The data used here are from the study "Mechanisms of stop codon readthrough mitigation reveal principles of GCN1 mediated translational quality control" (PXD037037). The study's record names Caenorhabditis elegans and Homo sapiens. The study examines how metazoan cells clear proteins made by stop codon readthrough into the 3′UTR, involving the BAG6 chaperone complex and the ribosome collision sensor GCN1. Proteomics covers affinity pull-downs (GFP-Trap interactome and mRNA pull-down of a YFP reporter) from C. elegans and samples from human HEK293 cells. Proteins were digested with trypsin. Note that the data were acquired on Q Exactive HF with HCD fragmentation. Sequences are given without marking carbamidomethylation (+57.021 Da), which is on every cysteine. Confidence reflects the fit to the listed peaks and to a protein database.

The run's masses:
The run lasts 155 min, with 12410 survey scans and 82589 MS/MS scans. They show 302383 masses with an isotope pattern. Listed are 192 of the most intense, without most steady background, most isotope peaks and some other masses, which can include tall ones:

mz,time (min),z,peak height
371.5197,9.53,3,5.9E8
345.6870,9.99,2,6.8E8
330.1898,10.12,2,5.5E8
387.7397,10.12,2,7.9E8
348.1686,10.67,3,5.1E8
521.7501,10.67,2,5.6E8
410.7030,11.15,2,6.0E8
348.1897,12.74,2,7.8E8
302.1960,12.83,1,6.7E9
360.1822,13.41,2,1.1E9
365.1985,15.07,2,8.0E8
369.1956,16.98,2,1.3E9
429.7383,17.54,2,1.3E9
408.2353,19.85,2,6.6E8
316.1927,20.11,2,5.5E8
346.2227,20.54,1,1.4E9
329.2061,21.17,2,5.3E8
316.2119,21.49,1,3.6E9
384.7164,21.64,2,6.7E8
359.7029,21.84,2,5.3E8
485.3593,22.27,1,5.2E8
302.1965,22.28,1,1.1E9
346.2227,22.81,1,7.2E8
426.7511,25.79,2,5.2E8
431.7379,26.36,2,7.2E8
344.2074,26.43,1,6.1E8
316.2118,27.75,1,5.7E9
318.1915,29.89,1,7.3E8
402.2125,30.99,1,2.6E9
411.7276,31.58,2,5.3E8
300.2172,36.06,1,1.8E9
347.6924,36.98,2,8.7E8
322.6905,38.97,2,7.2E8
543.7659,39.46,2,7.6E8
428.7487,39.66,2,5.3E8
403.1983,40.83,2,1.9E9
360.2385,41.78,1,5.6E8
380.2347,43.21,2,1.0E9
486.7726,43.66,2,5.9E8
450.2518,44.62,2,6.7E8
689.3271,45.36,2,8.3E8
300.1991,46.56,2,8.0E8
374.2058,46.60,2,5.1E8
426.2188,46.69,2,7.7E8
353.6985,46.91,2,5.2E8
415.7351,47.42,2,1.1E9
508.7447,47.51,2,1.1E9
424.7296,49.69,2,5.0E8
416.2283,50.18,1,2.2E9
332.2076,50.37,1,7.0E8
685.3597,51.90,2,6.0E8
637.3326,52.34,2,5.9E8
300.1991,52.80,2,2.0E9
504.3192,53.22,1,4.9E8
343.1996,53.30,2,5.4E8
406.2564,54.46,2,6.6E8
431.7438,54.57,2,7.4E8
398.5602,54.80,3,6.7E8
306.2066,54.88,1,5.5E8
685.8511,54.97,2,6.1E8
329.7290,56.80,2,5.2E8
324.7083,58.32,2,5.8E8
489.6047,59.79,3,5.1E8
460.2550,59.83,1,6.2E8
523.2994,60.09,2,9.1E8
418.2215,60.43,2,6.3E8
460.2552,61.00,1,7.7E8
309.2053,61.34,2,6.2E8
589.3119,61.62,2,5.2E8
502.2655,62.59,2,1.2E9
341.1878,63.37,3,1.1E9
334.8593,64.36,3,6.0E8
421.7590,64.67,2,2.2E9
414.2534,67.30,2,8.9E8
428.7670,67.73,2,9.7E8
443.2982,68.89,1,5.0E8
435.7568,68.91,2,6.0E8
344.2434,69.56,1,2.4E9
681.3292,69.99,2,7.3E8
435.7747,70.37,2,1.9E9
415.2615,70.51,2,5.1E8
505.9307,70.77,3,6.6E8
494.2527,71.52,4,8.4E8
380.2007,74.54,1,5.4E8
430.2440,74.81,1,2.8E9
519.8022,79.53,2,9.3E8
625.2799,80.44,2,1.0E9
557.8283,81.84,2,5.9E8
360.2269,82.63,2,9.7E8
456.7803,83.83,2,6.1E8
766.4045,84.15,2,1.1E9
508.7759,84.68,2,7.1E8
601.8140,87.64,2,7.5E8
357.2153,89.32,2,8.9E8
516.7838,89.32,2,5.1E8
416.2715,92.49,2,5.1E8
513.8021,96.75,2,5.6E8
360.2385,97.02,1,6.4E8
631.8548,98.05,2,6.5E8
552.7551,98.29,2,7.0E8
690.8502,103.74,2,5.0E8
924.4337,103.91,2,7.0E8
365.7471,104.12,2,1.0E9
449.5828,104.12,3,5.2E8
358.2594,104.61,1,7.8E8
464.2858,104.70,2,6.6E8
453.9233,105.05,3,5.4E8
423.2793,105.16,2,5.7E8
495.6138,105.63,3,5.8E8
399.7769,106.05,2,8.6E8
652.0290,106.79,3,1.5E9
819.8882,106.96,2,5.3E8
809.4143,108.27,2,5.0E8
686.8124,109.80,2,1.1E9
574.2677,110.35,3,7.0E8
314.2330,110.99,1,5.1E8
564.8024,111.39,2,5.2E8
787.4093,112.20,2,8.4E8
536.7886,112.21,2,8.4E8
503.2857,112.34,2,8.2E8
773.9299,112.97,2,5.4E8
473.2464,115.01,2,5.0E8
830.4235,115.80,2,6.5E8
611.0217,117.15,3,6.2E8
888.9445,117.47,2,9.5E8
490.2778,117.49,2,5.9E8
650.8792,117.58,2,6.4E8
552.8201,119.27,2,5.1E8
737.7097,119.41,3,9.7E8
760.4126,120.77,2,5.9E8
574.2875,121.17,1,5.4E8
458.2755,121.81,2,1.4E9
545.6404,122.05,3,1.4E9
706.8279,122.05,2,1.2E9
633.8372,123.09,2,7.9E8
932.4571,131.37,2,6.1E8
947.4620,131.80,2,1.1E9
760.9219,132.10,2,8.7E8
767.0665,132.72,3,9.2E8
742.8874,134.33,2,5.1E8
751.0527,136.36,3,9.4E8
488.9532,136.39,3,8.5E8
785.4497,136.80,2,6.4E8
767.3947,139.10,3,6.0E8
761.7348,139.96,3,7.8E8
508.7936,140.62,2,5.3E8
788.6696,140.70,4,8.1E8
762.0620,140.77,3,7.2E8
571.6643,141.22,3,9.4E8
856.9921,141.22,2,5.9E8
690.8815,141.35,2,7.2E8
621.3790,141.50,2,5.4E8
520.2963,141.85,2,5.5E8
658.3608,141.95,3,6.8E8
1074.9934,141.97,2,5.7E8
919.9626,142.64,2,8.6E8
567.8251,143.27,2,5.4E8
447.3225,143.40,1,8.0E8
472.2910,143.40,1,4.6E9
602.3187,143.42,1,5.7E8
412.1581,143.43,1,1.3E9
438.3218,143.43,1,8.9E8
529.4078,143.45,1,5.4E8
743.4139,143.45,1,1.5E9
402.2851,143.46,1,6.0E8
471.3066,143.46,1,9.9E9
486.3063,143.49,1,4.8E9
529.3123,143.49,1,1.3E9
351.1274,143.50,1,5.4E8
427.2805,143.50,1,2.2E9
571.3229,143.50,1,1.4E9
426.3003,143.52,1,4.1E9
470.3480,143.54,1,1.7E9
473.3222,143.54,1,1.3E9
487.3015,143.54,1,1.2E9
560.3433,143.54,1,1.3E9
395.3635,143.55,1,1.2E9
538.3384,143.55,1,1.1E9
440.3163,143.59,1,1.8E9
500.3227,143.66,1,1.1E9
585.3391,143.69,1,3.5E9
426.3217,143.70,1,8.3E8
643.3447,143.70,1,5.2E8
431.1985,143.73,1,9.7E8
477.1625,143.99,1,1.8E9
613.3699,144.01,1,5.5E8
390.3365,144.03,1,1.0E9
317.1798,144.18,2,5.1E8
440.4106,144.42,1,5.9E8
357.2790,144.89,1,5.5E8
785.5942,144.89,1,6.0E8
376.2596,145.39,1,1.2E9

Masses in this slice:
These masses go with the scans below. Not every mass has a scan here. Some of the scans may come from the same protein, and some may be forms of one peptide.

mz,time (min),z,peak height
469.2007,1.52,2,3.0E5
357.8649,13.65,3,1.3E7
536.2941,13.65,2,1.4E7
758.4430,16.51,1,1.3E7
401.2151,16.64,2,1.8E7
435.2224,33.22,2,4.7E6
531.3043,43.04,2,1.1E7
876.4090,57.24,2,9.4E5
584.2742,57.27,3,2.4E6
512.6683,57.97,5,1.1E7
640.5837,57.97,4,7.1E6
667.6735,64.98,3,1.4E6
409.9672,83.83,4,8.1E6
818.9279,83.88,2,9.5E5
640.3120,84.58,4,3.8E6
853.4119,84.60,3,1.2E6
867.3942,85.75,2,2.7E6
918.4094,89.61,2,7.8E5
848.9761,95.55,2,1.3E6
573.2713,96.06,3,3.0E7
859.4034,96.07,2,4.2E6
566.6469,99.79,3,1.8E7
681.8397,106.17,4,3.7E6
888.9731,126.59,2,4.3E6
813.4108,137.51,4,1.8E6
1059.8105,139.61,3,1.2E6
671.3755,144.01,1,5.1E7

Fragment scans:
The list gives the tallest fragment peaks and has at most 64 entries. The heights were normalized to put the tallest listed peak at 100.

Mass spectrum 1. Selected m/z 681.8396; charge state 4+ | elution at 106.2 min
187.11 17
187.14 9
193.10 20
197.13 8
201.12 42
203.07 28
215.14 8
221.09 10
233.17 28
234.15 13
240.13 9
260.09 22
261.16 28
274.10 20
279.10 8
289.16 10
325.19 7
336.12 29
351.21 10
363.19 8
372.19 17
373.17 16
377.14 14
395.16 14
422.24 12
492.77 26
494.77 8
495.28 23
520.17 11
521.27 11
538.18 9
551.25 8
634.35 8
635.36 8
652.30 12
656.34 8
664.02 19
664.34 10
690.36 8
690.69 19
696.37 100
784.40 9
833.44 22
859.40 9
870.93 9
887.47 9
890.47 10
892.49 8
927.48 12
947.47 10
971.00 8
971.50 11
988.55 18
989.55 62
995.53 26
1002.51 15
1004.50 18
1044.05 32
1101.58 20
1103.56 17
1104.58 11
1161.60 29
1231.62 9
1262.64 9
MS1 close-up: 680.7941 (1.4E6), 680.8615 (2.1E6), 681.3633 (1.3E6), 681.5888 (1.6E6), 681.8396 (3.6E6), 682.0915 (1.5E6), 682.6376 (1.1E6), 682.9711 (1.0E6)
Proposed sequence: SN(+0.98)GYDVPPLNPHSIQVNEEREISK with an M+1 precursor
Estimated probability: 0.90
Could also be: none close
Protein: Na(+)/H(+) exchange regulatory cofactor-like protein nrfl-1 (nrfl-1, G5EDM4)
Ion assignments:
y2 234.15
y7 890.47
y8 1004.50
y9 1103.56
y10 1231.62
y14 2+ 833.44
y17 2+ 995.53
y17 3+ 664.02
y18 2+ 1044.05
y18 3+ 696.37
b2 203.07
b3 260.09
b5 538.18
y11-NH3 2+ 664.34
b5-H2O 520.17
PLN internal 325.19
N(+0.98)GY internal 336.12
PPLN internal 422.24

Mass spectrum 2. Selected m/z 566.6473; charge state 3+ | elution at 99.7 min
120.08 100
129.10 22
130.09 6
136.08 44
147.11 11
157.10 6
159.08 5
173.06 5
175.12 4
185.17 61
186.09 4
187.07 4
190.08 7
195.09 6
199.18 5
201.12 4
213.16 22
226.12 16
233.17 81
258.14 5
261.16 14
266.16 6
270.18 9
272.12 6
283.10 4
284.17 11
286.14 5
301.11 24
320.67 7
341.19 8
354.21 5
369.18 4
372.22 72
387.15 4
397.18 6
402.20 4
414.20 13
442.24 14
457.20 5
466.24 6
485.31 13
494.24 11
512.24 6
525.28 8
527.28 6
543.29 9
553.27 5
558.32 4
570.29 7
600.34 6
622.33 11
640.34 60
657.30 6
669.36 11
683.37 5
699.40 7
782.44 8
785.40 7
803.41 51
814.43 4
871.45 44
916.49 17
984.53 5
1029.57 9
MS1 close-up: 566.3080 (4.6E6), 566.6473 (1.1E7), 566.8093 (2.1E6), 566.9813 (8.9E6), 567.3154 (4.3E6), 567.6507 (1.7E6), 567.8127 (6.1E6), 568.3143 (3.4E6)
Proposed sequence: IVGVN(+0.98)GQLIYPTTGHK
Estimated probability: 0.90
Could also be: none close
Protein: Na(+)/H(+) exchange regulatory cofactor-like protein nrfl-1 (nrfl-1, G5EDM4)
Ion assignments:
y1 147.11
y2 284.17
y3 341.19
y4 442.24
y5 543.29
y6 640.34
y6 2+ 320.67
y7 803.41
y7 2+ 402.20
y8 916.49
y9 1029.57
b2 213.16
b3 270.18
b7 669.36
b8 782.44
y1-H2O 129.10
y1-NH3 130.09
y2-H2O 266.16
y5-H2O 525.28
y6-H2O 622.33
y7-H2O 785.40
a2 185.17
VG internal 157.10
TG internal 159.08
N(+0.98)G internal 173.06
GQ internal 186.09
GH internal 195.09
GVN(+0.98) internal 272.12
N(+0.98)GQ internal 301.11
N(+0.98)GQL internal 414.20
PTTGH internal 494.24
immonium Y 136.08

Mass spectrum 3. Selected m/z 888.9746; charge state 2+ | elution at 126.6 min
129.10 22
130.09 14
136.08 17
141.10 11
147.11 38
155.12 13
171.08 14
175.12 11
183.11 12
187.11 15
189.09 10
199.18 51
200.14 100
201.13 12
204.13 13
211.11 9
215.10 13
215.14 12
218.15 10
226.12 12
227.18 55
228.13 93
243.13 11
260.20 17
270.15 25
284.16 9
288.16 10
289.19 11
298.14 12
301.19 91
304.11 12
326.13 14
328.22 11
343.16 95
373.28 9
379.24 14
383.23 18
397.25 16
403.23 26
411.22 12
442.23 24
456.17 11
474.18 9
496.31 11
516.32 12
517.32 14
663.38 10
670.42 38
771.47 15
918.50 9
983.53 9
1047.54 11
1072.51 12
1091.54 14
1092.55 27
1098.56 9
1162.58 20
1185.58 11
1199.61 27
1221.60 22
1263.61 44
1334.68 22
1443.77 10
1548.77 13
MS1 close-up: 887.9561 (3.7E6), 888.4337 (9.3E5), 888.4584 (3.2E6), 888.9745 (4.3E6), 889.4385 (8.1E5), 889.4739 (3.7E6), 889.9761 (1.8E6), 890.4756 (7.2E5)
Proposed sequence: LLTSVTDEM(+15.99)TPAEILK
Estimated probability: 0.99
Could also be: none close
Protein: Eukaryotic translation initiation factor 3 30 kDa subunit (eif-3.j, Q9XWP7)
Ion assignments:
y1 147.11
y2 260.20
y3 373.28
y6 670.42
y7 771.47
y8 918.50
y9 1047.54
y10 1162.58
y11 1263.61
b2 227.18
b3 328.22
y1-H2O 129.10
y1-NH3 130.09
y11-CH4SO 1199.61
b4-H2O 397.25
b5-H2O 496.31
a2 199.18
TPA internal 270.15
TSV internal 288.16
PAE internal 298.14
PAEI internal 411.22

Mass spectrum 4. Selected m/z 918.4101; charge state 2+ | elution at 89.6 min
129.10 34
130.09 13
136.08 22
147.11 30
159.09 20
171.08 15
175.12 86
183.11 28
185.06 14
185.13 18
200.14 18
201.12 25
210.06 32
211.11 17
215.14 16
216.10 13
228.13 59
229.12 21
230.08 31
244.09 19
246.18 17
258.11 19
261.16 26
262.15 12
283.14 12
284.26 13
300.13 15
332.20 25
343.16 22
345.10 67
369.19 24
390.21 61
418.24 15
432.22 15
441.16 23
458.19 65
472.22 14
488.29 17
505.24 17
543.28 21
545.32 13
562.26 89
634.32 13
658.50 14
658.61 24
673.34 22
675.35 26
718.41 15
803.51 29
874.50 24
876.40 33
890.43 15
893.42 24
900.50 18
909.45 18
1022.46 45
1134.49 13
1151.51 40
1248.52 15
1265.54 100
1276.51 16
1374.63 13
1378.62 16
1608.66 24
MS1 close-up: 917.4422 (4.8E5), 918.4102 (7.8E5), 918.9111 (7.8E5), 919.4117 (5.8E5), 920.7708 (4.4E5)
Proposed sequence: INDDINEEW(+31.99)IGDQSR
Estimated probability: 0.90
Could also be: none close
Protein: NADH-ubiquinone oxidoreductase 75 kDa subunit, mitochondrial (nuo-5, Q9N4Y8)
Ion assignments:
y1 175.12
y2 262.15
y3 390.21
y4 505.24
y5 562.26
y6 675.35
y7 893.42
y8 1022.46
y9 1151.51
y10 1265.54
y11 1378.62
y13 1608.66
b2 228.13
b3 343.16
b4 458.19
y7-NH3 876.40
y9-NH3 1134.49
y10-NH3 1248.52
b2-NH3 211.11
b4-NH3 441.16
a2 200.14
DI-CO internal 201.12
QS internal 216.10
DI internal 229.12
ND internal 230.08
NE internal 244.09
NDD internal 345.10
immonium W 159.09

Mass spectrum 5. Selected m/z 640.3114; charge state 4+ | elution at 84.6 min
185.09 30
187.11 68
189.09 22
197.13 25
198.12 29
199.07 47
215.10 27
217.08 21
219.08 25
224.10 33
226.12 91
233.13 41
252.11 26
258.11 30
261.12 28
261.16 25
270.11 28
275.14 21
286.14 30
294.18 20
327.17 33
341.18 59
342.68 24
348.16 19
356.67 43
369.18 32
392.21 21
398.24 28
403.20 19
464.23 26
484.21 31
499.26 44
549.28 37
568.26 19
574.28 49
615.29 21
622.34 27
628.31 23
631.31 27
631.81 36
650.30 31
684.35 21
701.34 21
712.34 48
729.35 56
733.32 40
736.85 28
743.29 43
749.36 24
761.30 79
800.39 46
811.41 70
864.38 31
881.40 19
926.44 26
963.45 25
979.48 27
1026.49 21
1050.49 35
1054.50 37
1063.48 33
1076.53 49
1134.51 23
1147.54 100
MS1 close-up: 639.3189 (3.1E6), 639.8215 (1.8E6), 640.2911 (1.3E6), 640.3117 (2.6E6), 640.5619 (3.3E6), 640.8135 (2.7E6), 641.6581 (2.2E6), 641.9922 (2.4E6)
Proposed sequence: ESAVDVPVSHQYVPSYATESHQK
Estimated probability: 0.90
Could also be: none close
Protein: Na(+)/H(+) exchange regulatory cofactor-like protein nrfl-1 (nrfl-1, G5EDM4)
Ion assignments:
y4 499.26
y5 628.31
y6 729.35
y7 800.39
y8 963.45
y9 1050.49
y10 1147.54
y10 2+ 574.28
y15 2+ 881.40
y17 2+ 979.48
b2 217.08
y6-NH3 2+ 356.67
y11-NH3 2+ 615.29
b2-H2O 199.07
b3-H2O 270.11
b4-H2O 369.18
b5-H2O 484.21
a2 189.09
AVD internal 286.14
PSY internal 348.16
PVSHQ internal 549.28
PVSHQY internal 712.34

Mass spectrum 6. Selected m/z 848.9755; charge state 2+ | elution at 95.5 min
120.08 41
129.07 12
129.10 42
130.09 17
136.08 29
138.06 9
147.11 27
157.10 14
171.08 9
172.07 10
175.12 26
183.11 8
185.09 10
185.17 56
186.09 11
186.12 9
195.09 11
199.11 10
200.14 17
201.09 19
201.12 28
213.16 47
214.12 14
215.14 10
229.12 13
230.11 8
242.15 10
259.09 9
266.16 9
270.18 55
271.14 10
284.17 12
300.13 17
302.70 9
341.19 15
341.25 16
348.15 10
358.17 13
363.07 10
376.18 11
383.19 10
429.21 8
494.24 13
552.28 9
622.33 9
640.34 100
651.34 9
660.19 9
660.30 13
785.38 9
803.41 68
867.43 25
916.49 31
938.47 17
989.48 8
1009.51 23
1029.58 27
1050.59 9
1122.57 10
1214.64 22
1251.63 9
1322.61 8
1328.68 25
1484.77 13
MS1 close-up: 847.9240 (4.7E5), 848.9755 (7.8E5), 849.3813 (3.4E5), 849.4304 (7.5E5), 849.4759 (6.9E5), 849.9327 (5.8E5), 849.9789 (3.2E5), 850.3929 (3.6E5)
Compared with scan 2, this peptide measures about 0.98 Da lighter. Recurring here: that scan's b3, y1, y2, y3, y6, y7, y8 and y9.
Proposed sequence: IVGVNGQLIYPTTGHK
Estimated probability: 0.99
Could also be: none close
Protein: Na(+)/H(+) exchange regulatory cofactor-like protein nrfl-1 (nrfl-1, G5EDM4)
Ion assignments:
y1 147.11
y2 284.17
y3 341.19
y6 640.34
y7 803.41
y8 916.49
y9 1029.58
y11 1214.64
y12 1328.68
y14 1484.77
b2 213.16
b3 270.18
y1-H2O 129.10
y1-NH3 130.09
y2-H2O 266.16
y6-H2O 622.33
y7-H2O 785.38
b7-NH3 651.34
a2 185.17
VG internal 157.10
NG internal 172.07
GQ internal 186.09
VN-CO internal 186.12
GH internal 195.09
PT internal 199.11
VN internal 214.12
QL internal 242.15
GVN internal 271.14
NGQ internal 300.13
PTTGH internal 494.24
immonium Y 136.08
Probable second peptide in the scan: EVFAEIAAPVENSHGK, charge 2, m/z 849.43; its peaks: b2 229.12, b3 376.18, y8 867.43, y9 938.47, y10 1009.51, y12 1251.63

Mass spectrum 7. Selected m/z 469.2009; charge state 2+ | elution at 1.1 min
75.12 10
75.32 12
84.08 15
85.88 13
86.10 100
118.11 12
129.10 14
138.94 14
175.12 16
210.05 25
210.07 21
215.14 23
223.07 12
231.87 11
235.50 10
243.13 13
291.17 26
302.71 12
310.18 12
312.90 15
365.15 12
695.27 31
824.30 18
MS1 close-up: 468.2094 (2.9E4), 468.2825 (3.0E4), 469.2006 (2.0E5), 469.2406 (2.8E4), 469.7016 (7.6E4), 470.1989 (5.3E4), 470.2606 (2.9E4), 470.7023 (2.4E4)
Proposed sequence: unknown

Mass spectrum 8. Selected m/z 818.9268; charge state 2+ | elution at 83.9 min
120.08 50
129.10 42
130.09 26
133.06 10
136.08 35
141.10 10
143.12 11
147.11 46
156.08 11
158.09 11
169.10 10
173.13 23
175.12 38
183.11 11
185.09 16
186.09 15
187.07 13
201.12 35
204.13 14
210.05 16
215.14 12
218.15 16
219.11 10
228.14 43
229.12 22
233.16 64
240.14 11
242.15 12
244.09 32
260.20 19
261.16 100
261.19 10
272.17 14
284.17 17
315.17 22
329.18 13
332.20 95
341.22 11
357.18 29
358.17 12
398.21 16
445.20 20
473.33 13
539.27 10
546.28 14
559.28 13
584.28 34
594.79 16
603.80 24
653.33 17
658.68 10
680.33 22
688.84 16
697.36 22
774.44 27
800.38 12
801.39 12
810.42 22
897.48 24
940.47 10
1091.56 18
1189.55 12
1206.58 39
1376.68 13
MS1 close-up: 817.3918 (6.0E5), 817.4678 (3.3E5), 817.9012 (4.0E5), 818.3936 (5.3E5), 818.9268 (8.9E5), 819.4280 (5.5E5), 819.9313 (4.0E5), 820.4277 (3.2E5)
Proposed sequence: IFAVN(+0.98)GHSIIGENHK
Estimated probability: 0.99
Could also be: none close
Protein: Na(+)/H(+) exchange regulatory cofactor-like protein nrfl-1 (nrfl-1, G5EDM4)
Ion assignments:
y1 147.11
y2 284.17
y3 398.21
y5 584.28
y6 697.36
y8 897.48
y10 1091.56
y11 1206.58
y11 2+ 603.80
y12 2+ 653.33
y13 1376.68
y13 2+ 688.84
b2 261.16
b3 332.20
b5 546.28
b9 940.47
y1-H2O 129.10
y1-NH3 130.09
y6-NH3 680.33
y11-NH3 1189.55
y11-H2O 2+ 594.79
a2 233.16
precursor-NH3 2+ 810.42
SI-CO internal 173.13
SI-H2O internal 183.11
GE internal 187.07
SI internal 201.12
FA internal 219.11
EN internal 244.09
immonium F 120.08

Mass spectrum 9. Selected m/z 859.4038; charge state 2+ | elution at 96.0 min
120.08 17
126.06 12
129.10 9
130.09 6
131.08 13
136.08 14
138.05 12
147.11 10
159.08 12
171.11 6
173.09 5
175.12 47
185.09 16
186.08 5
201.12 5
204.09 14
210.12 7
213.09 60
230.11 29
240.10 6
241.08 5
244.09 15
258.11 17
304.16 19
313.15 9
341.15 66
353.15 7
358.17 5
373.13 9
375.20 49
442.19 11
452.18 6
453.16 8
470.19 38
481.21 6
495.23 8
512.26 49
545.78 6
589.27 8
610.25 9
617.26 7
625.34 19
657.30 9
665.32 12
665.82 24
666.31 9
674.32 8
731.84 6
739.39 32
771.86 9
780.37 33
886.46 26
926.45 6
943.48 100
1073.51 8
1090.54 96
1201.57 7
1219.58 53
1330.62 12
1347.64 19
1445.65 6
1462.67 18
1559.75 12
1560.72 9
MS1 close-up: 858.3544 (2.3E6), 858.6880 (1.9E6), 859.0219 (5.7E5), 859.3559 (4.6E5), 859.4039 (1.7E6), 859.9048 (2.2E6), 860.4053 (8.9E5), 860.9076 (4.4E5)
Proposed sequence: GTPDQEFGFNLHAER
Estimated probability: 0.99
Could also be: none close
Protein: Na(+)/H(+) exchange regulatory cofactor-like protein nrfl-1 (nrfl-1, G5EDM4)
Ion assignments:
y1 175.12
y2 304.16
y3 375.20
y4 512.26
y5 625.34
y6 739.39
y7 886.46
y8 943.48
y9 1090.54
y9 2+ 545.78
y10 1219.58
y11 1347.64
y11 2+ 674.32
y12 1462.67
y12 2+ 731.84
y13 2+ 780.37
b2 159.08
y3-NH3 358.17
y4-NH3 495.23
y8-NH3 926.45
y9-NH3 1073.51
y10-H2O 1201.57
y11-NH3 1330.62
y11-H2O 2+ 665.32
y11-NH3 2+ 665.82
y12-NH3 1445.65
y13-NH3 2+ 771.86
b4-H2O 353.15
b5-H2O 481.21
b6-H2O 610.25
a2 131.08
PD-CO internal 185.09
PD internal 213.09
QE-CO internal 230.11
QE-H2O internal 240.10
DQ internal 244.09
QE internal 258.11
PDQ internal 341.15
DQE internal 373.13
TPDQ internal 442.19
PDQE internal 470.19
PDQEF internal 617.26
immonium F 120.08

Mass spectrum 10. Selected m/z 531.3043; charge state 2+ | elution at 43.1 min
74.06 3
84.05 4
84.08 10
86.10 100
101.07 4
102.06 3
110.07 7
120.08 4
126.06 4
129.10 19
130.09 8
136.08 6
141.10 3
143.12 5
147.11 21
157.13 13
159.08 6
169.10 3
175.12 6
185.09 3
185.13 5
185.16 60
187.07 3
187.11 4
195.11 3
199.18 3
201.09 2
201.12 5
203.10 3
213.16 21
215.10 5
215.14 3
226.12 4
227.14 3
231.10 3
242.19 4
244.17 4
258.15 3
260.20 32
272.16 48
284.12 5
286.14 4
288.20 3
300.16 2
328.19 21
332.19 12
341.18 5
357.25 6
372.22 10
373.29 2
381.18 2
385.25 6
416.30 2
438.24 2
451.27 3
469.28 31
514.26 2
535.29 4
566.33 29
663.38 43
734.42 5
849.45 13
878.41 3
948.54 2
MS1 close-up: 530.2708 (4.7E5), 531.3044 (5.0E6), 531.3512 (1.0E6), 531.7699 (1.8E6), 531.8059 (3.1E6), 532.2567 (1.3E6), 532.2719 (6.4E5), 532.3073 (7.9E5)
Proposed sequence: IVDAPPPPQK
Estimated probability: 0.99
Could also be: none close
Protein: Eukaryotic translation initiation factor 3 30 kDa subunit (eif-3.j, Q9XWP7)
Ion assignments:
y1 147.11
y3 372.22
y4 469.28
y5 566.33
y6 663.38
y6 2+ 332.19
y7 734.42
y8 849.45
b2 213.16
b3 328.19
y1-H2O 129.10
y1-NH3 130.09
y2-NH3 258.15
a2 185.16
AP-CO internal 141.10
DA-CO internal 159.08
AP internal 169.10
DA internal 187.07
VD-CO internal 187.11
PP internal 195.11
VD internal 215.10
PQ internal 226.12
DAP internal 284.12
VDA internal 286.14
immonium Q-NH3 84.05
immonium K-NH3 84.08
immonium L/I 86.10
immonium Q 101.07

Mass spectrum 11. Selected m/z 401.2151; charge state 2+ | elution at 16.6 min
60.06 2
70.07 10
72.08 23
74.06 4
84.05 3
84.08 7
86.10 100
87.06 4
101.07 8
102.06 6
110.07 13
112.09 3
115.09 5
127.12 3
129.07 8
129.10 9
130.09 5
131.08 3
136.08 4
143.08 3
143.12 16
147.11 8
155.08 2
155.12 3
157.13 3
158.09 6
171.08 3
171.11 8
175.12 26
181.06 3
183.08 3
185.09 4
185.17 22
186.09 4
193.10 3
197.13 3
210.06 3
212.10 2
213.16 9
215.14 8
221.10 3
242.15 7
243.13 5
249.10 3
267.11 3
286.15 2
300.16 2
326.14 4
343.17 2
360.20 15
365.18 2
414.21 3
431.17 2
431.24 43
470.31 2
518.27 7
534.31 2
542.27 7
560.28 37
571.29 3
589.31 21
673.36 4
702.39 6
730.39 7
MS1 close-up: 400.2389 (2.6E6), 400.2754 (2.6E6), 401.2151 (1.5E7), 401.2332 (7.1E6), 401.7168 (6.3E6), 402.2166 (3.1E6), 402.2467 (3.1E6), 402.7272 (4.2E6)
Proposed sequence: AGLEAGQR
Estimated probability: 0.99
Could also be: none close
Protein: Na(+)/H(+) exchange regulatory cofactor-like protein nrfl-1 (nrfl-1, G5EDM4)
Ion assignments:
y1 175.12
y3 360.20
y4 431.24
y5 560.28
y6 673.36
y7 730.39
b2 129.07
b3 242.15
y1-NH3 158.09
y2-NH3 286.15
y3-NH3 343.17
y4-NH3 414.21
y5-H2O 542.27
a2 101.07
GL-CO internal 143.12
GL internal 171.11
GQ internal 186.09
LE-CO internal 215.14
LE internal 243.13
immonium E-H2O 84.05
immonium L/I 86.10
immonium E 102.06
immonium R-NH3 112.09

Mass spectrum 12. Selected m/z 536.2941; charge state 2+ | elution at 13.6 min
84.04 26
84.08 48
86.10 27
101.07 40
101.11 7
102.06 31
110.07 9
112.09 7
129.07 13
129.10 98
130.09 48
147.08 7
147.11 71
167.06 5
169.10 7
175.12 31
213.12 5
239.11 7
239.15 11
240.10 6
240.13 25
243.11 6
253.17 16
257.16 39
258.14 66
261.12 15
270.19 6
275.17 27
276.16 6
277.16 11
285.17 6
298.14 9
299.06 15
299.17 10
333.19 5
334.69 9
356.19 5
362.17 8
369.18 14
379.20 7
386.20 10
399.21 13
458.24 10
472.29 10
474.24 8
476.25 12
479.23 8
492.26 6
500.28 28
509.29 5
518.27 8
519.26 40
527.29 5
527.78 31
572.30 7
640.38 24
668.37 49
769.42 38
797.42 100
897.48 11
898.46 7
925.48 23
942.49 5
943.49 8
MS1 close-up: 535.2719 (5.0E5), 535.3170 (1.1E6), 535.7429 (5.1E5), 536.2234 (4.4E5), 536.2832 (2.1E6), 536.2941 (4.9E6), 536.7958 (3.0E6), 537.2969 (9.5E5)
Proposed sequence: LRETPAEQK
Estimated probability: 0.99
Could also be: none close
Protein: NADH-ubiquinone oxidoreductase 75 kDa subunit, mitochondrial (nuo-5, Q9N4Y8)
Ion assignments:
y1 147.11
y2 275.17
y5 572.30
b2 270.19
b4 500.28
b5 2+ 299.17
b6 668.37
b6 2+ 334.69
b7 797.42
b7 2+ 399.21
b8 925.48
y1-H2O 129.10
y1-NH3 130.09
y2-H2O 257.16
y2-NH3 258.14
y3-H2O 386.20
b2-NH3 253.17
a4 472.29
a6 640.38
a7 769.42
a8 897.48
precursor-H2O 2+ 527.29
precursor-NH3 2+ 527.78
PA internal 169.10
PAE internal 298.14
immonium E-H2O 84.04
immonium K-NH3 84.08
immonium L/I 86.10
immonium Q 101.07
immonium K 101.11
immonium E 102.06
immonium R-NH3 112.09

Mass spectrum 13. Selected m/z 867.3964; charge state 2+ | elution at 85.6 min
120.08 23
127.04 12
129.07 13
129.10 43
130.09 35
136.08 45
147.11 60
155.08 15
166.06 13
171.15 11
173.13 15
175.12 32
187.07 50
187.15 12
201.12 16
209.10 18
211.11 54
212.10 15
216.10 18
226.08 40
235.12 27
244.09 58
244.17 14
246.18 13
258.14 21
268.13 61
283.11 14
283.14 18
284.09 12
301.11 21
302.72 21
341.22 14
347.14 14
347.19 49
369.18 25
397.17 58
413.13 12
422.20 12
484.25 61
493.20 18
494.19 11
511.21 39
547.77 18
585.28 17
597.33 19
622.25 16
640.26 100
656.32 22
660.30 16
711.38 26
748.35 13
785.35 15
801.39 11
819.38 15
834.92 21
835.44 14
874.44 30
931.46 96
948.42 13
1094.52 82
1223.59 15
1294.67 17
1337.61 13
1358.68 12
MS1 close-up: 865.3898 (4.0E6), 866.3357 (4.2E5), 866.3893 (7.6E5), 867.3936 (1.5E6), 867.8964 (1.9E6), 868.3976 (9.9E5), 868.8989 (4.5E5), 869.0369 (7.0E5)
Proposed sequence: LN(-17.03)GENEYGYNLHAEK
Estimated probability: 0.75
Could also be: none close
Protein: Na(+)/H(+) exchange regulatory cofactor-like protein nrfl-1 (nrfl-1, G5EDM4), if the peptide is right
Ion assignments:
y1 147.11
y3 347.19
y4 484.25
y5 597.33
y6 711.38
y7 874.44
y8 931.46
y9 1094.52
y9 2+ 547.77
y11 1337.61
b2 211.11
b3 268.13
b4 397.17
b5 511.21
b6 640.26
y1-H2O 129.10
y1-NH3 130.09
y2-H2O 258.14
y11-H2O 2+ 660.30
b5-NH3 494.19
b6-H2O 622.25
a4 369.18
GE internal 187.07
HA internal 209.10
EN-CO internal 216.10
EN-H2O internal 226.08
EN internal 244.09
N(-17.03)GE internal 284.09
GEN internal 301.11
immonium Y 136.08

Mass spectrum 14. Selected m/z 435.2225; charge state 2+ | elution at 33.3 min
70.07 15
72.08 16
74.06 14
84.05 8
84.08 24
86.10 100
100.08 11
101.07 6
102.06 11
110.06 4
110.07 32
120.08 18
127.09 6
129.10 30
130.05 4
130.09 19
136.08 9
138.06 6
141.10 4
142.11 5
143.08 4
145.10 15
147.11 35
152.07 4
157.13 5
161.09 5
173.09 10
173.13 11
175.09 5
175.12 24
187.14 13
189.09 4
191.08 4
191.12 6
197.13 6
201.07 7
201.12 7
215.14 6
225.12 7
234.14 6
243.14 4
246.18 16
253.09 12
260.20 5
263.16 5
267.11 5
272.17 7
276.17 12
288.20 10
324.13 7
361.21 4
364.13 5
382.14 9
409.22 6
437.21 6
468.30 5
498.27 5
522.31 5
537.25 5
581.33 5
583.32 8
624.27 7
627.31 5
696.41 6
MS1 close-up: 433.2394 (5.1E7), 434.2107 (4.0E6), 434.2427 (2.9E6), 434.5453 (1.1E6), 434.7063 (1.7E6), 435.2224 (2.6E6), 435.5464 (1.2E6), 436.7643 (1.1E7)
Proposed sequence: (+42.01)-SIEHDVK
Estimated probability: 0.99
Could also be: none close
Protein: Group-specific protein (C35C5.9, Q93333)
Ion assignments:
y1 147.11
y2 246.18
y3 361.21
y4 498.27
y5 627.31
b1 130.05
b2 243.14
b5 624.27
y1-H2O 129.10
y1-NH3 130.09
b2-H2O 225.12
a1 102.06
a2 215.14
EHD-H2O internal 364.13
EHD internal 382.14
immonium V 72.08
immonium E-H2O 84.05
immonium K-NH3 84.08
immonium L/I 86.10
immonium H 110.07

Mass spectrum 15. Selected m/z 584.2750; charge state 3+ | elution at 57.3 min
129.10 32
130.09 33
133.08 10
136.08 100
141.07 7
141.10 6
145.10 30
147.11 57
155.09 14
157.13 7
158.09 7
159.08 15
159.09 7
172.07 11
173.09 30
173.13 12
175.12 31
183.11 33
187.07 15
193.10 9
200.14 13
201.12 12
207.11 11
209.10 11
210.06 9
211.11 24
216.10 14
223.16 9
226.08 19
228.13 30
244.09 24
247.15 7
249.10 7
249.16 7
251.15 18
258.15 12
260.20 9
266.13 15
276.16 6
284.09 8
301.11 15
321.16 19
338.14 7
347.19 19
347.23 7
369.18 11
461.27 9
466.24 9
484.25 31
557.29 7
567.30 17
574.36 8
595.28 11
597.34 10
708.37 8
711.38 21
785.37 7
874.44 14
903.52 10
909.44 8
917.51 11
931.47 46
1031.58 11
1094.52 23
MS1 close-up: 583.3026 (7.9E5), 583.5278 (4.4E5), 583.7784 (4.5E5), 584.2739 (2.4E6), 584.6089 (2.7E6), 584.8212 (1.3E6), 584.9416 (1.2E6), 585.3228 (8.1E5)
Proposed sequence: LNGENEYGYNLHAEK
Estimated probability: 0.99
Could also be: none close
Protein: Na(+)/H(+) exchange regulatory cofactor-like protein nrfl-1 (nrfl-1, G5EDM4)
Ion assignments:
y1 147.11
y2 276.16
y3 347.19
y4 484.25
y5 597.34
y6 711.38
y7 874.44
y8 931.47
y8 2+ 466.24
y9 1094.52
b2 228.13
y1-H2O 129.10
y1-NH3 130.09
y2-H2O 258.15
b2-NH3 211.11
a2 200.14
GE-CO internal 159.08
NG internal 172.07
GE internal 187.07
HA internal 209.10
EN-CO internal 216.10
LH-CO internal 223.16
EN-H2O internal 226.08
EN internal 244.09
LH internal 251.15
NGE internal 301.11
HAE internal 338.14
immonium Y 136.08
Probable second peptide in the scan: HQDTIINSLK, charge 2, m/z 584.82; its peaks: y2 260.20, b2 266.13, y3 347.23, y4 461.27, y5 574.36, b5 595.28, b6 708.37, y8 903.52, b8 909.44, y9 1031.58

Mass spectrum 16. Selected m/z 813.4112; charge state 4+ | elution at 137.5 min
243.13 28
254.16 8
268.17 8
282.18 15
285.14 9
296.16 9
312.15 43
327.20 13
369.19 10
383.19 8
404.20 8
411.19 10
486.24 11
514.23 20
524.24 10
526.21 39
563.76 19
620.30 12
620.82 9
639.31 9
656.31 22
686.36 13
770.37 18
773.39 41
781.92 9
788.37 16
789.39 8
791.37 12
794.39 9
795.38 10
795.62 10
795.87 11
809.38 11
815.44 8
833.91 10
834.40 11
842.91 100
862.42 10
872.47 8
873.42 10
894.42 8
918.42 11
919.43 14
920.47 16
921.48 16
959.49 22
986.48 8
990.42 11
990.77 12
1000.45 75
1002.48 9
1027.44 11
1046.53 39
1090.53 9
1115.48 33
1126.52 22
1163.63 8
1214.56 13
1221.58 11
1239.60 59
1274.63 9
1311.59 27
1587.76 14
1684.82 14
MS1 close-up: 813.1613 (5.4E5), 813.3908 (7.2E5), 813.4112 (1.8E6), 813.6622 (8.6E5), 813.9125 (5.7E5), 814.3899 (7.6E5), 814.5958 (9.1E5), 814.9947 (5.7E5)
Proposed sequence: VNLPGVTMSSHTEVLPPTDDISSVSSLSSHR with an M+1 precursor
Estimated probability: 0.90
Could also be: none close
Protein: Na(+)/H(+) exchange regulatory cofactor-like protein nrfl-1 (nrfl-1, G5EDM4)
Ion assignments:
y4 486.24
y6 686.36
y7 773.39
y8 872.47
y9 959.49
y10 1046.53
y12 1274.63
y15 1587.76
y15 2+ 794.39
y16 1684.82
y16 2+ 842.91
b3 327.20
y16-H2O 2+ 833.91
y16-NH3 2+ 834.40
LPG internal 268.17
PPT internal 296.16
PPTD internal 411.19
PPTDD internal 526.21

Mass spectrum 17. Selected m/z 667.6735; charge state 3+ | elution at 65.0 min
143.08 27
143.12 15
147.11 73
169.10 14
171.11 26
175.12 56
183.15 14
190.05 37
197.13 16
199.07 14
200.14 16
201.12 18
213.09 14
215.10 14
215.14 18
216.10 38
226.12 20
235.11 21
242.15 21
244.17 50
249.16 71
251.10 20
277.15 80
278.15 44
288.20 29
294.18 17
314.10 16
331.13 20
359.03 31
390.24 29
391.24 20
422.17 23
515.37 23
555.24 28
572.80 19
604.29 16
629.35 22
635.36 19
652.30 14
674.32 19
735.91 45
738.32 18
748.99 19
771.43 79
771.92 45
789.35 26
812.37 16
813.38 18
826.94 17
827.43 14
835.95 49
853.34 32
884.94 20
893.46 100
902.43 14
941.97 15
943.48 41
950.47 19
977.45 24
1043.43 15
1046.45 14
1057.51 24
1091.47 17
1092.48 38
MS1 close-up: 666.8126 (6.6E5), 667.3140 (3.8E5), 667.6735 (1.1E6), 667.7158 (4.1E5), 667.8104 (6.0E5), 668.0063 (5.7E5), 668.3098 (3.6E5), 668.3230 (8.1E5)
Proposed sequence: TNDEANVIRNDDEIRVK
Estimated probability: 0.99
Could also be: none close
Protein: DNA-directed RNA polymerase II subunit RPB7 (rpb-7, Q9N3C9)
Ion assignments:
y1 147.11
y4 515.37
y9 2+ 572.80
y10 2+ 629.35
y12 2+ 735.91
y13 2+ 771.43
y14 2+ 835.95
y15 2+ 893.46
y16 2+ 950.47
b2 216.10
b3 331.13
y14-H2O 2+ 826.94
y14-NH3 2+ 827.43
y15-NH3 2+ 884.94
y16-NH3 2+ 941.97
b2-NH3 199.07
b3-NH3 314.10

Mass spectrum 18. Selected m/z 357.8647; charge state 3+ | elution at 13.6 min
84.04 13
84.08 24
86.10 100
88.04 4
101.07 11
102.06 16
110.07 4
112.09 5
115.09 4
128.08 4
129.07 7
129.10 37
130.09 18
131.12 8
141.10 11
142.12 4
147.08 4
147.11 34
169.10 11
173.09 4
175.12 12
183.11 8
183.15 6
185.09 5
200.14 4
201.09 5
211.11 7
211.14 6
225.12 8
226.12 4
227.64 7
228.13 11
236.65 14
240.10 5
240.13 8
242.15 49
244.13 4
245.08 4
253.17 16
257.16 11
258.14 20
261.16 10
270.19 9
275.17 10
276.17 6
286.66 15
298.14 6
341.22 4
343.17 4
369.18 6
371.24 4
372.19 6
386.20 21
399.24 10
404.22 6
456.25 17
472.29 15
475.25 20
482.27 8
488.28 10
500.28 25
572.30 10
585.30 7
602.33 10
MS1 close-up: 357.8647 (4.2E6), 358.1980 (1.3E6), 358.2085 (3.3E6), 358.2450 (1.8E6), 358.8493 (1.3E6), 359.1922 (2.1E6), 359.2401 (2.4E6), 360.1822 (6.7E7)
Same neutral mass as scan 12, at another charge and at about the same time. Recurring here: that scan's b2, b4, y1, y2 and y5.
Proposed sequence: LRETPAEQK
Estimated probability: 0.99
Could also be: none close
Protein: NADH-ubiquinone oxidoreductase 75 kDa subunit, mitochondrial (nuo-5, Q9N4Y8)
Ion assignments:
y1 147.11
y2 275.17
y3 404.22
y4 475.25
y5 572.30
y5 2+ 286.66
y6 3+ 225.12
b2 270.19
b3 399.24
b4 500.28
y1-H2O 129.10
y1-NH3 130.09
y2-H2O 257.16
y2-NH3 258.14
y3-H2O 386.20
b2-NH3 253.17
b4-H2O 482.27
a3 371.24
a4 472.29
PA-CO internal 141.10
PA internal 169.10
AE-CO internal 173.09
AE internal 201.09
PAE internal 298.14
immonium E-H2O 84.04
immonium K-NH3 84.08
immonium L/I 86.10
immonium Q 101.07
immonium E 102.06
immonium R-NH3 112.09

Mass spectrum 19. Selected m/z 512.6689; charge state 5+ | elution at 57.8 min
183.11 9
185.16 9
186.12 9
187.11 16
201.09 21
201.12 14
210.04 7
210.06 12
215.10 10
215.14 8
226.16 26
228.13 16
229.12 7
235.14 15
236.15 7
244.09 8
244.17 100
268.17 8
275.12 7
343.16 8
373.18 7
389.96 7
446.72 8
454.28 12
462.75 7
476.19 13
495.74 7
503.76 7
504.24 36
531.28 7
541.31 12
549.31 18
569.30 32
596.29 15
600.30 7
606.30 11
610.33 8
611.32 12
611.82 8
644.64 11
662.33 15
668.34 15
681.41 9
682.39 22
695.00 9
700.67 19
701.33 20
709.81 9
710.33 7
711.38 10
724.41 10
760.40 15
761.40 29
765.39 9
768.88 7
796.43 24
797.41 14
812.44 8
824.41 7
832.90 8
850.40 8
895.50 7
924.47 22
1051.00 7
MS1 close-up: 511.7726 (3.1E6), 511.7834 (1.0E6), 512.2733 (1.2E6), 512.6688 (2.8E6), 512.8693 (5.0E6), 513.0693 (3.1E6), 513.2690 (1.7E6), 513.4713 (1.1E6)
Proposed sequence: VDTRPVINVETHHHHEEVSVPK
Estimated probability: 0.90
Could also be: none close
Protein: Na(+)/H(+) exchange regulatory cofactor-like protein nrfl-1 (nrfl-1, G5EDM4)
Ion assignments:
y2 244.17
y8 924.47
y8 2+ 462.75
y9 2+ 531.28
y11 2+ 668.34
y14 2+ 832.90
b2 215.10
b5 569.30
b8 895.50
y2-H2O 226.16
y14-NH3 2+ 824.41
a2 187.11
a5 541.31
NVE internal 343.16
DTR internal 373.18
TRPV internal 454.28

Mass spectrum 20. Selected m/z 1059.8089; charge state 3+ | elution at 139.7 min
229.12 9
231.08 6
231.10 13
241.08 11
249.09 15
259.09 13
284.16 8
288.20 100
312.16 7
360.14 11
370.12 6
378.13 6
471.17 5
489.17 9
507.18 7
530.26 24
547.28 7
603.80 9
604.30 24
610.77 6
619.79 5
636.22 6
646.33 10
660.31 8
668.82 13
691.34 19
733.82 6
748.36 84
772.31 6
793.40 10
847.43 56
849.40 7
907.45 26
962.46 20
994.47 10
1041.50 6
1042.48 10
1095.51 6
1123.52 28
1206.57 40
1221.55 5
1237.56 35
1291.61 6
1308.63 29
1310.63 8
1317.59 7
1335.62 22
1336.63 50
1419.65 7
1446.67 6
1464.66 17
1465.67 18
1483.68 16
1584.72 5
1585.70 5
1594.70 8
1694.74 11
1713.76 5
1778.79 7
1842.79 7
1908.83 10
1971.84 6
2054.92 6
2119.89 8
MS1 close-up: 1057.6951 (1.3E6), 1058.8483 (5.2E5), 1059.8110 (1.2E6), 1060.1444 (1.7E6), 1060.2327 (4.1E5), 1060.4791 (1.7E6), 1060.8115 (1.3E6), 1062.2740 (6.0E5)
Proposed sequence: DLFNRFNSENVM(+15.99)TEEEFPDVGSGGSDLR
Estimated probability: 0.99
Could also be: none close
Protein: NADH-ubiquinone oxidoreductase 75 kDa subunit, mitochondrial (nuo-5, Q9N4Y8)
Ion assignments:
y2 288.20
y5 547.28
y6 604.30
y7 691.34
y8 748.36
y9 847.43
y10 962.46
y11 2+ 530.26
y12 1206.57
y12 2+ 603.80
y13 1335.62
y14 1464.66
y16 1694.74
y19 2054.92
b2 229.12
b5 646.33
b6 793.40
b7 907.45
b8 994.47
b9 1123.52
b10 1237.56
b11 1336.63
b11 2+ 668.82
b12 1483.68
b13 1584.72
b14 1713.76
b15 1842.79
b16 1971.84
y11-H2O 1041.50
y11-NH3 1042.48
y13-H2O 1317.59
y14-H2O 1446.67
b10-NH3 2+ 610.77
b11-NH3 2+ 660.31
b12-H2O 1465.67
b12-NH3 2+ 733.82
b15-CH4SO 1778.79
a11 1308.63
M(+15.99)T-H2O internal 231.08
TE internal 231.10
EE-H2O internal 241.08
M(+15.99)T internal 249.09
EE internal 259.09
PDV internal 312.16
M(+15.99)TE internal 378.13
M(+15.99)TEE internal 507.18

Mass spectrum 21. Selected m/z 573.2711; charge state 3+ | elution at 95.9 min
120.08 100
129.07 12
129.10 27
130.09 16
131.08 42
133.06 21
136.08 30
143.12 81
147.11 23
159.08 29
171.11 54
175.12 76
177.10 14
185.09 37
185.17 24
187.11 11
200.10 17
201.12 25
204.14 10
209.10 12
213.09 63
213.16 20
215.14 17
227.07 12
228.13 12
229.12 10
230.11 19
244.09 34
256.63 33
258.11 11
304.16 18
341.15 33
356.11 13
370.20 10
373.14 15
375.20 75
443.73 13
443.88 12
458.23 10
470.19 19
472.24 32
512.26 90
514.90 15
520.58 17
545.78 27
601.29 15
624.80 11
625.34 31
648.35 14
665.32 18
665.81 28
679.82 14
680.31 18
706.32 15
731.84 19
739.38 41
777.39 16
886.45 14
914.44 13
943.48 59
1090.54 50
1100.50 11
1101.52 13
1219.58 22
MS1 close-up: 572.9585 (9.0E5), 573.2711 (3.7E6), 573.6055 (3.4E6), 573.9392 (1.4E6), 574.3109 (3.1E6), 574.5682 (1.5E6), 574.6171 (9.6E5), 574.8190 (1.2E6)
Same neutral mass as scan 9, in a different charge state and at about the same time. The peaks in common include that scan's y5, y6, y7, y8, y9, y9 2+, y10 and y12 2+.
Proposed sequence: GTPDQEFGFNLHAER
Estimated probability: 0.99
Could also be: none close
Protein: Na(+)/H(+) exchange regulatory cofactor-like protein nrfl-1 (nrfl-1, G5EDM4)
Ion assignments:
y1 175.12
y2 304.16
y3 375.20
y4 512.26
y4 2+ 256.63
y5 625.34
y6 739.38
y6 2+ 370.20
y7 886.45
y7 2+ 443.73
y8 943.48
y8 2+ 472.24
y9 1090.54
y9 2+ 545.78
y10 1219.58
y12 2+ 731.84
y13 3+ 520.58
b2 159.08
y10-H2O 2+ 601.29
y11-H2O 2+ 665.32
y11-NH3 2+ 665.81
a2 131.08
a3 228.13
PD-CO internal 185.09
HA internal 209.10
PD internal 213.09
QE-CO internal 230.11
DQ internal 244.09
QE internal 258.11
PDQ internal 341.15
DQE internal 373.14
PDQE internal 470.19
immonium F 120.08

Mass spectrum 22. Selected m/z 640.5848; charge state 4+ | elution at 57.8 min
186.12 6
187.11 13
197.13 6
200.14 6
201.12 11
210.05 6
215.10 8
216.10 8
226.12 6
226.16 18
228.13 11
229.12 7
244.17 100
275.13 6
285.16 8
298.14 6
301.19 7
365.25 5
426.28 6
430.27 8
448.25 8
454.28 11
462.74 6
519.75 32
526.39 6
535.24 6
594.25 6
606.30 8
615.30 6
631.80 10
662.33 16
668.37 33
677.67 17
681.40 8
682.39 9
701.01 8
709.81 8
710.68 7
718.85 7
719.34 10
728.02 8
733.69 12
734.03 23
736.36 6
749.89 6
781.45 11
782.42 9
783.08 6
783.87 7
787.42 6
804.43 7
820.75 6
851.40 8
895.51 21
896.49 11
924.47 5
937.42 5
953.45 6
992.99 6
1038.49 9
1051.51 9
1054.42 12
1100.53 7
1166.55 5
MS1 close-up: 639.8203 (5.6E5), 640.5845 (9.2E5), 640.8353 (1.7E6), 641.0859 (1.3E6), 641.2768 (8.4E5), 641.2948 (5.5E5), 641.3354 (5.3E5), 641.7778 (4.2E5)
Same neutral mass as scan 19, at another charge and at about the same time. Recurring here: scan 19's b2, b8, y2, y8 and y8 2+.
Proposed sequence: VDTRPVINVETHHHHEEVSVPK
Estimated probability: 0.99
Could also be: none close
Protein: Na(+)/H(+) exchange regulatory cofactor-like protein nrfl-1 (nrfl-1, G5EDM4)
Ion assignments:
y2 244.17
y4 430.27
y7 787.42
y8 924.47
y8 2+ 462.74
y12 2+ 718.85
y20 3+ 782.42
y21 3+ 820.75
b2 215.10
b5 2+ 285.16
b6 668.37
b7 781.45
b8 895.51
b8 2+ 448.25
b13 2+ 749.89
b17 3+ 677.67
b18 3+ 710.68
y2-H2O 226.16
b3-H2O 298.14
b19-NH3 2+ 1100.53
a2 187.11
PV internal 197.13
IN-CO internal 200.14
VE-CO internal 201.12
IN internal 228.13
VE internal 229.12
HH internal 275.13
TRPV internal 454.28

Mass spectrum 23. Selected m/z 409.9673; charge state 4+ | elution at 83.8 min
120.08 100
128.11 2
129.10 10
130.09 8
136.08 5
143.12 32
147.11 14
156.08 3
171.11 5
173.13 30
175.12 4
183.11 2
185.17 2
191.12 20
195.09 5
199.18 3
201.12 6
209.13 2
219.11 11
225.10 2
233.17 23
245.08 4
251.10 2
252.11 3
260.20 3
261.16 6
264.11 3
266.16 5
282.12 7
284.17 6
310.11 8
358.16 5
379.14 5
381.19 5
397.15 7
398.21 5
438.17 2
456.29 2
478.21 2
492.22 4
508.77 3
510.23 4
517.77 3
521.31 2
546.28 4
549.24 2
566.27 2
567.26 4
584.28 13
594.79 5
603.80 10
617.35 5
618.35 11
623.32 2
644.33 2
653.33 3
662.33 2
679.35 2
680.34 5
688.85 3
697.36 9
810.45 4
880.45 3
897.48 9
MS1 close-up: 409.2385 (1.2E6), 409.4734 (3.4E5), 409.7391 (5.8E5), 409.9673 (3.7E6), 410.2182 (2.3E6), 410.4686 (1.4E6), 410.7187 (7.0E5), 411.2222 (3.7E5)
The same neutral mass as scan 8, at another charge and at about the same time. Shared peaks include scan 8's y2, y3, y5, y6, y8, y11 2+, y12 2+ and y13 2+.
Proposed sequence: IFAVN(+0.98)GHSIIGENHK
Estimated probability: 0.95
Could also be: none close
Protein: Na(+)/H(+) exchange regulatory cofactor-like protein nrfl-1 (nrfl-1, G5EDM4)
Ion assignments:
y1 147.11
y2 284.17
y3 398.21
y5 584.28
y6 697.36
y7 810.45
y8 897.48
y9 2+ 517.77
y11 2+ 603.80
y12 2+ 653.33
y13 2+ 688.85
b2 261.16
y1-H2O 129.10
y1-NH3 130.09
y2-H2O 266.16
y3-NH3 381.19
y4-NH3 510.23
y5-H2O 566.27
y5-NH3 567.26
y6-H2O 679.35
y6-NH3 680.34
y8-NH3 880.45
y9-H2O 2+ 508.77
y11-H2O 2+ 594.79
y12-H2O 2+ 644.33
a2 233.17
AV-CO internal 143.12
AV internal 171.11
SI-CO internal 173.13
SI-H2O internal 183.11
FA-CO internal 191.12
GH internal 195.09
SI internal 201.12
FA internal 219.11
HS internal 225.10
NH internal 252.11
GHS-H2O internal 264.11
GHS internal 282.12
N(+0.98)GH internal 310.11
N(+0.98)GHS internal 397.15
GENH internal 438.17
immonium F 120.08

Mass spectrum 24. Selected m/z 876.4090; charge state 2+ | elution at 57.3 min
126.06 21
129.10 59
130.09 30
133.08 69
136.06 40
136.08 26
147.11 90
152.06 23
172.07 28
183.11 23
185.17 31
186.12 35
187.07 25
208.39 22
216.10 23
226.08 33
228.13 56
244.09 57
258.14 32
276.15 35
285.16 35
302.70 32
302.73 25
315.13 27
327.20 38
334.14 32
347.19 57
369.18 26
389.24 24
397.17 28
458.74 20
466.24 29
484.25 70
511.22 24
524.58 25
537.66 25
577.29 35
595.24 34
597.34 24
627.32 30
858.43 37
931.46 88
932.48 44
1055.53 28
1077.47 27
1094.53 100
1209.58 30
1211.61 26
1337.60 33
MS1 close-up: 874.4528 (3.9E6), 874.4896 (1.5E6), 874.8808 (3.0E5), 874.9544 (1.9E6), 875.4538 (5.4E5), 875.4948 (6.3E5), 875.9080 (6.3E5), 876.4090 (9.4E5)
Proposed sequence: LNGENEYGYNLHAEK with an M+1 precursor
Estimated probability: 0.99
Could also be: none close
Protein: Na(+)/H(+) exchange regulatory cofactor-like protein nrfl-1 (nrfl-1, G5EDM4)
Ion assignments:
y1 147.11
y2 276.15
y3 347.19
y4 484.25
y5 597.34
y8 931.46
y8 2+ 466.24
y9 1094.53
y11 1337.60
b2 228.13
b3 285.16
y1-H2O 129.10
y1-NH3 130.09
y2-H2O 258.14
b4-NH3 397.17
b5-NH3 511.22
NG internal 172.07
GE internal 187.07
EN-H2O internal 226.08
EN internal 244.09
immonium Y 136.08

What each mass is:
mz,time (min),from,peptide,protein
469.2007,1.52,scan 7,no label,-
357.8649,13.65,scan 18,LRETPAEQK,nuo-5
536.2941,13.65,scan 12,LRETPAEQK,nuo-5
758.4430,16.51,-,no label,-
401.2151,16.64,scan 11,AGLEAGQR,nrfl-1
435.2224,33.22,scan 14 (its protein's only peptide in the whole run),(+42.01)-SIEHDVK,C35C5.9 (rests on one peptide)
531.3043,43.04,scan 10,IVDAPPPPQK,eif-3.j
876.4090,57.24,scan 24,LNGENEYGYNLHAEK with an M+1 precursor,nrfl-1
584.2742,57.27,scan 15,LNGENEYGYNLHAEK,nrfl-1
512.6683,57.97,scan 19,VDTRPVINVETHHHHEEVSVPK,nrfl-1
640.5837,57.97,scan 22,VDTRPVINVETHHHHEEVSVPK,nrfl-1
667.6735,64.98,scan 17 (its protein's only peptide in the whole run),TNDEANVIRNDDEIRVK,rpb-7 (rests on one peptide)
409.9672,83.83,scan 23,IFAVN(+0.98)GHSIIGENHK,nrfl-1
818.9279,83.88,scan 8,IFAVN(+0.98)GHSIIGENHK,nrfl-1
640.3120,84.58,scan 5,ESAVDVPVSHQYVPSYATESHQK,nrfl-1
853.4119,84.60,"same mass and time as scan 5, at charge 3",ESAVDVPVSHQYVPSYATESHQK,nrfl-1
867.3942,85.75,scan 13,LN(-17.03)GENEYGYNLHAEK (uncertain),"nrfl-1, if the peptide is right"
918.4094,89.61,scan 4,INDDINEEW(+31.99)IGDQSR,nuo-5
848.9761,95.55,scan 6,IVGVNGQLIYPTTGHK,nrfl-1
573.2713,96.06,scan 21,GTPDQEFGFNLHAER,nrfl-1
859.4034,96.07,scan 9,GTPDQEFGFNLHAER,nrfl-1
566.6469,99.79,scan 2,IVGVN(+0.98)GQLIYPTTGHK,nrfl-1
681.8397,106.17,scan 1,SN(+0.98)GYDVPPLNPHSIQVNEEREISK with an M+1 precursor,nrfl-1
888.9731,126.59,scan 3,LLTSVTDEM(+15.99)TPAEILK,eif-3.j
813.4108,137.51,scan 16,VNLPGVTMSSHTEVLPPTDDISSVSSLSSHR with an M+1 precursor,nrfl-1
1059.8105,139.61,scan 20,DLFNRFNSENVM(+15.99)TEEEFPDVGSGGSDLR,nuo-5
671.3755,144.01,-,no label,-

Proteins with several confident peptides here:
- Scans 1, 2, 5, 6, 8, 9, 11, 15, 16, 19, 21, 22, 23 and 24: 9 peptides of Na(+)/H(+) exchange regulatory cofactor-like protein nrfl-1 (nrfl-1, G5EDM4). These scans cover residues 19-33, 59-73, 149-163, 181-204, 245-290 and 337-390 of its 467 residues. Scan 13 may belong here too.
- Scans 3 and 10: 2 peptides of Eukaryotic translation initiation factor 3 30 kDa subunit (eif-3.j, Q9XWP7). These scans cover residues 28-37 and 133-148 of its 212 residues.
- Scans 4, 12, 18 and 20: 3 peptides of NADH-ubiquinone oxidoreductase 75 kDa subunit, mitochondrial (nuo-5, Q9N4Y8). These scans cover residues 280-294, 333-341 and 359-386 of its 729 residues.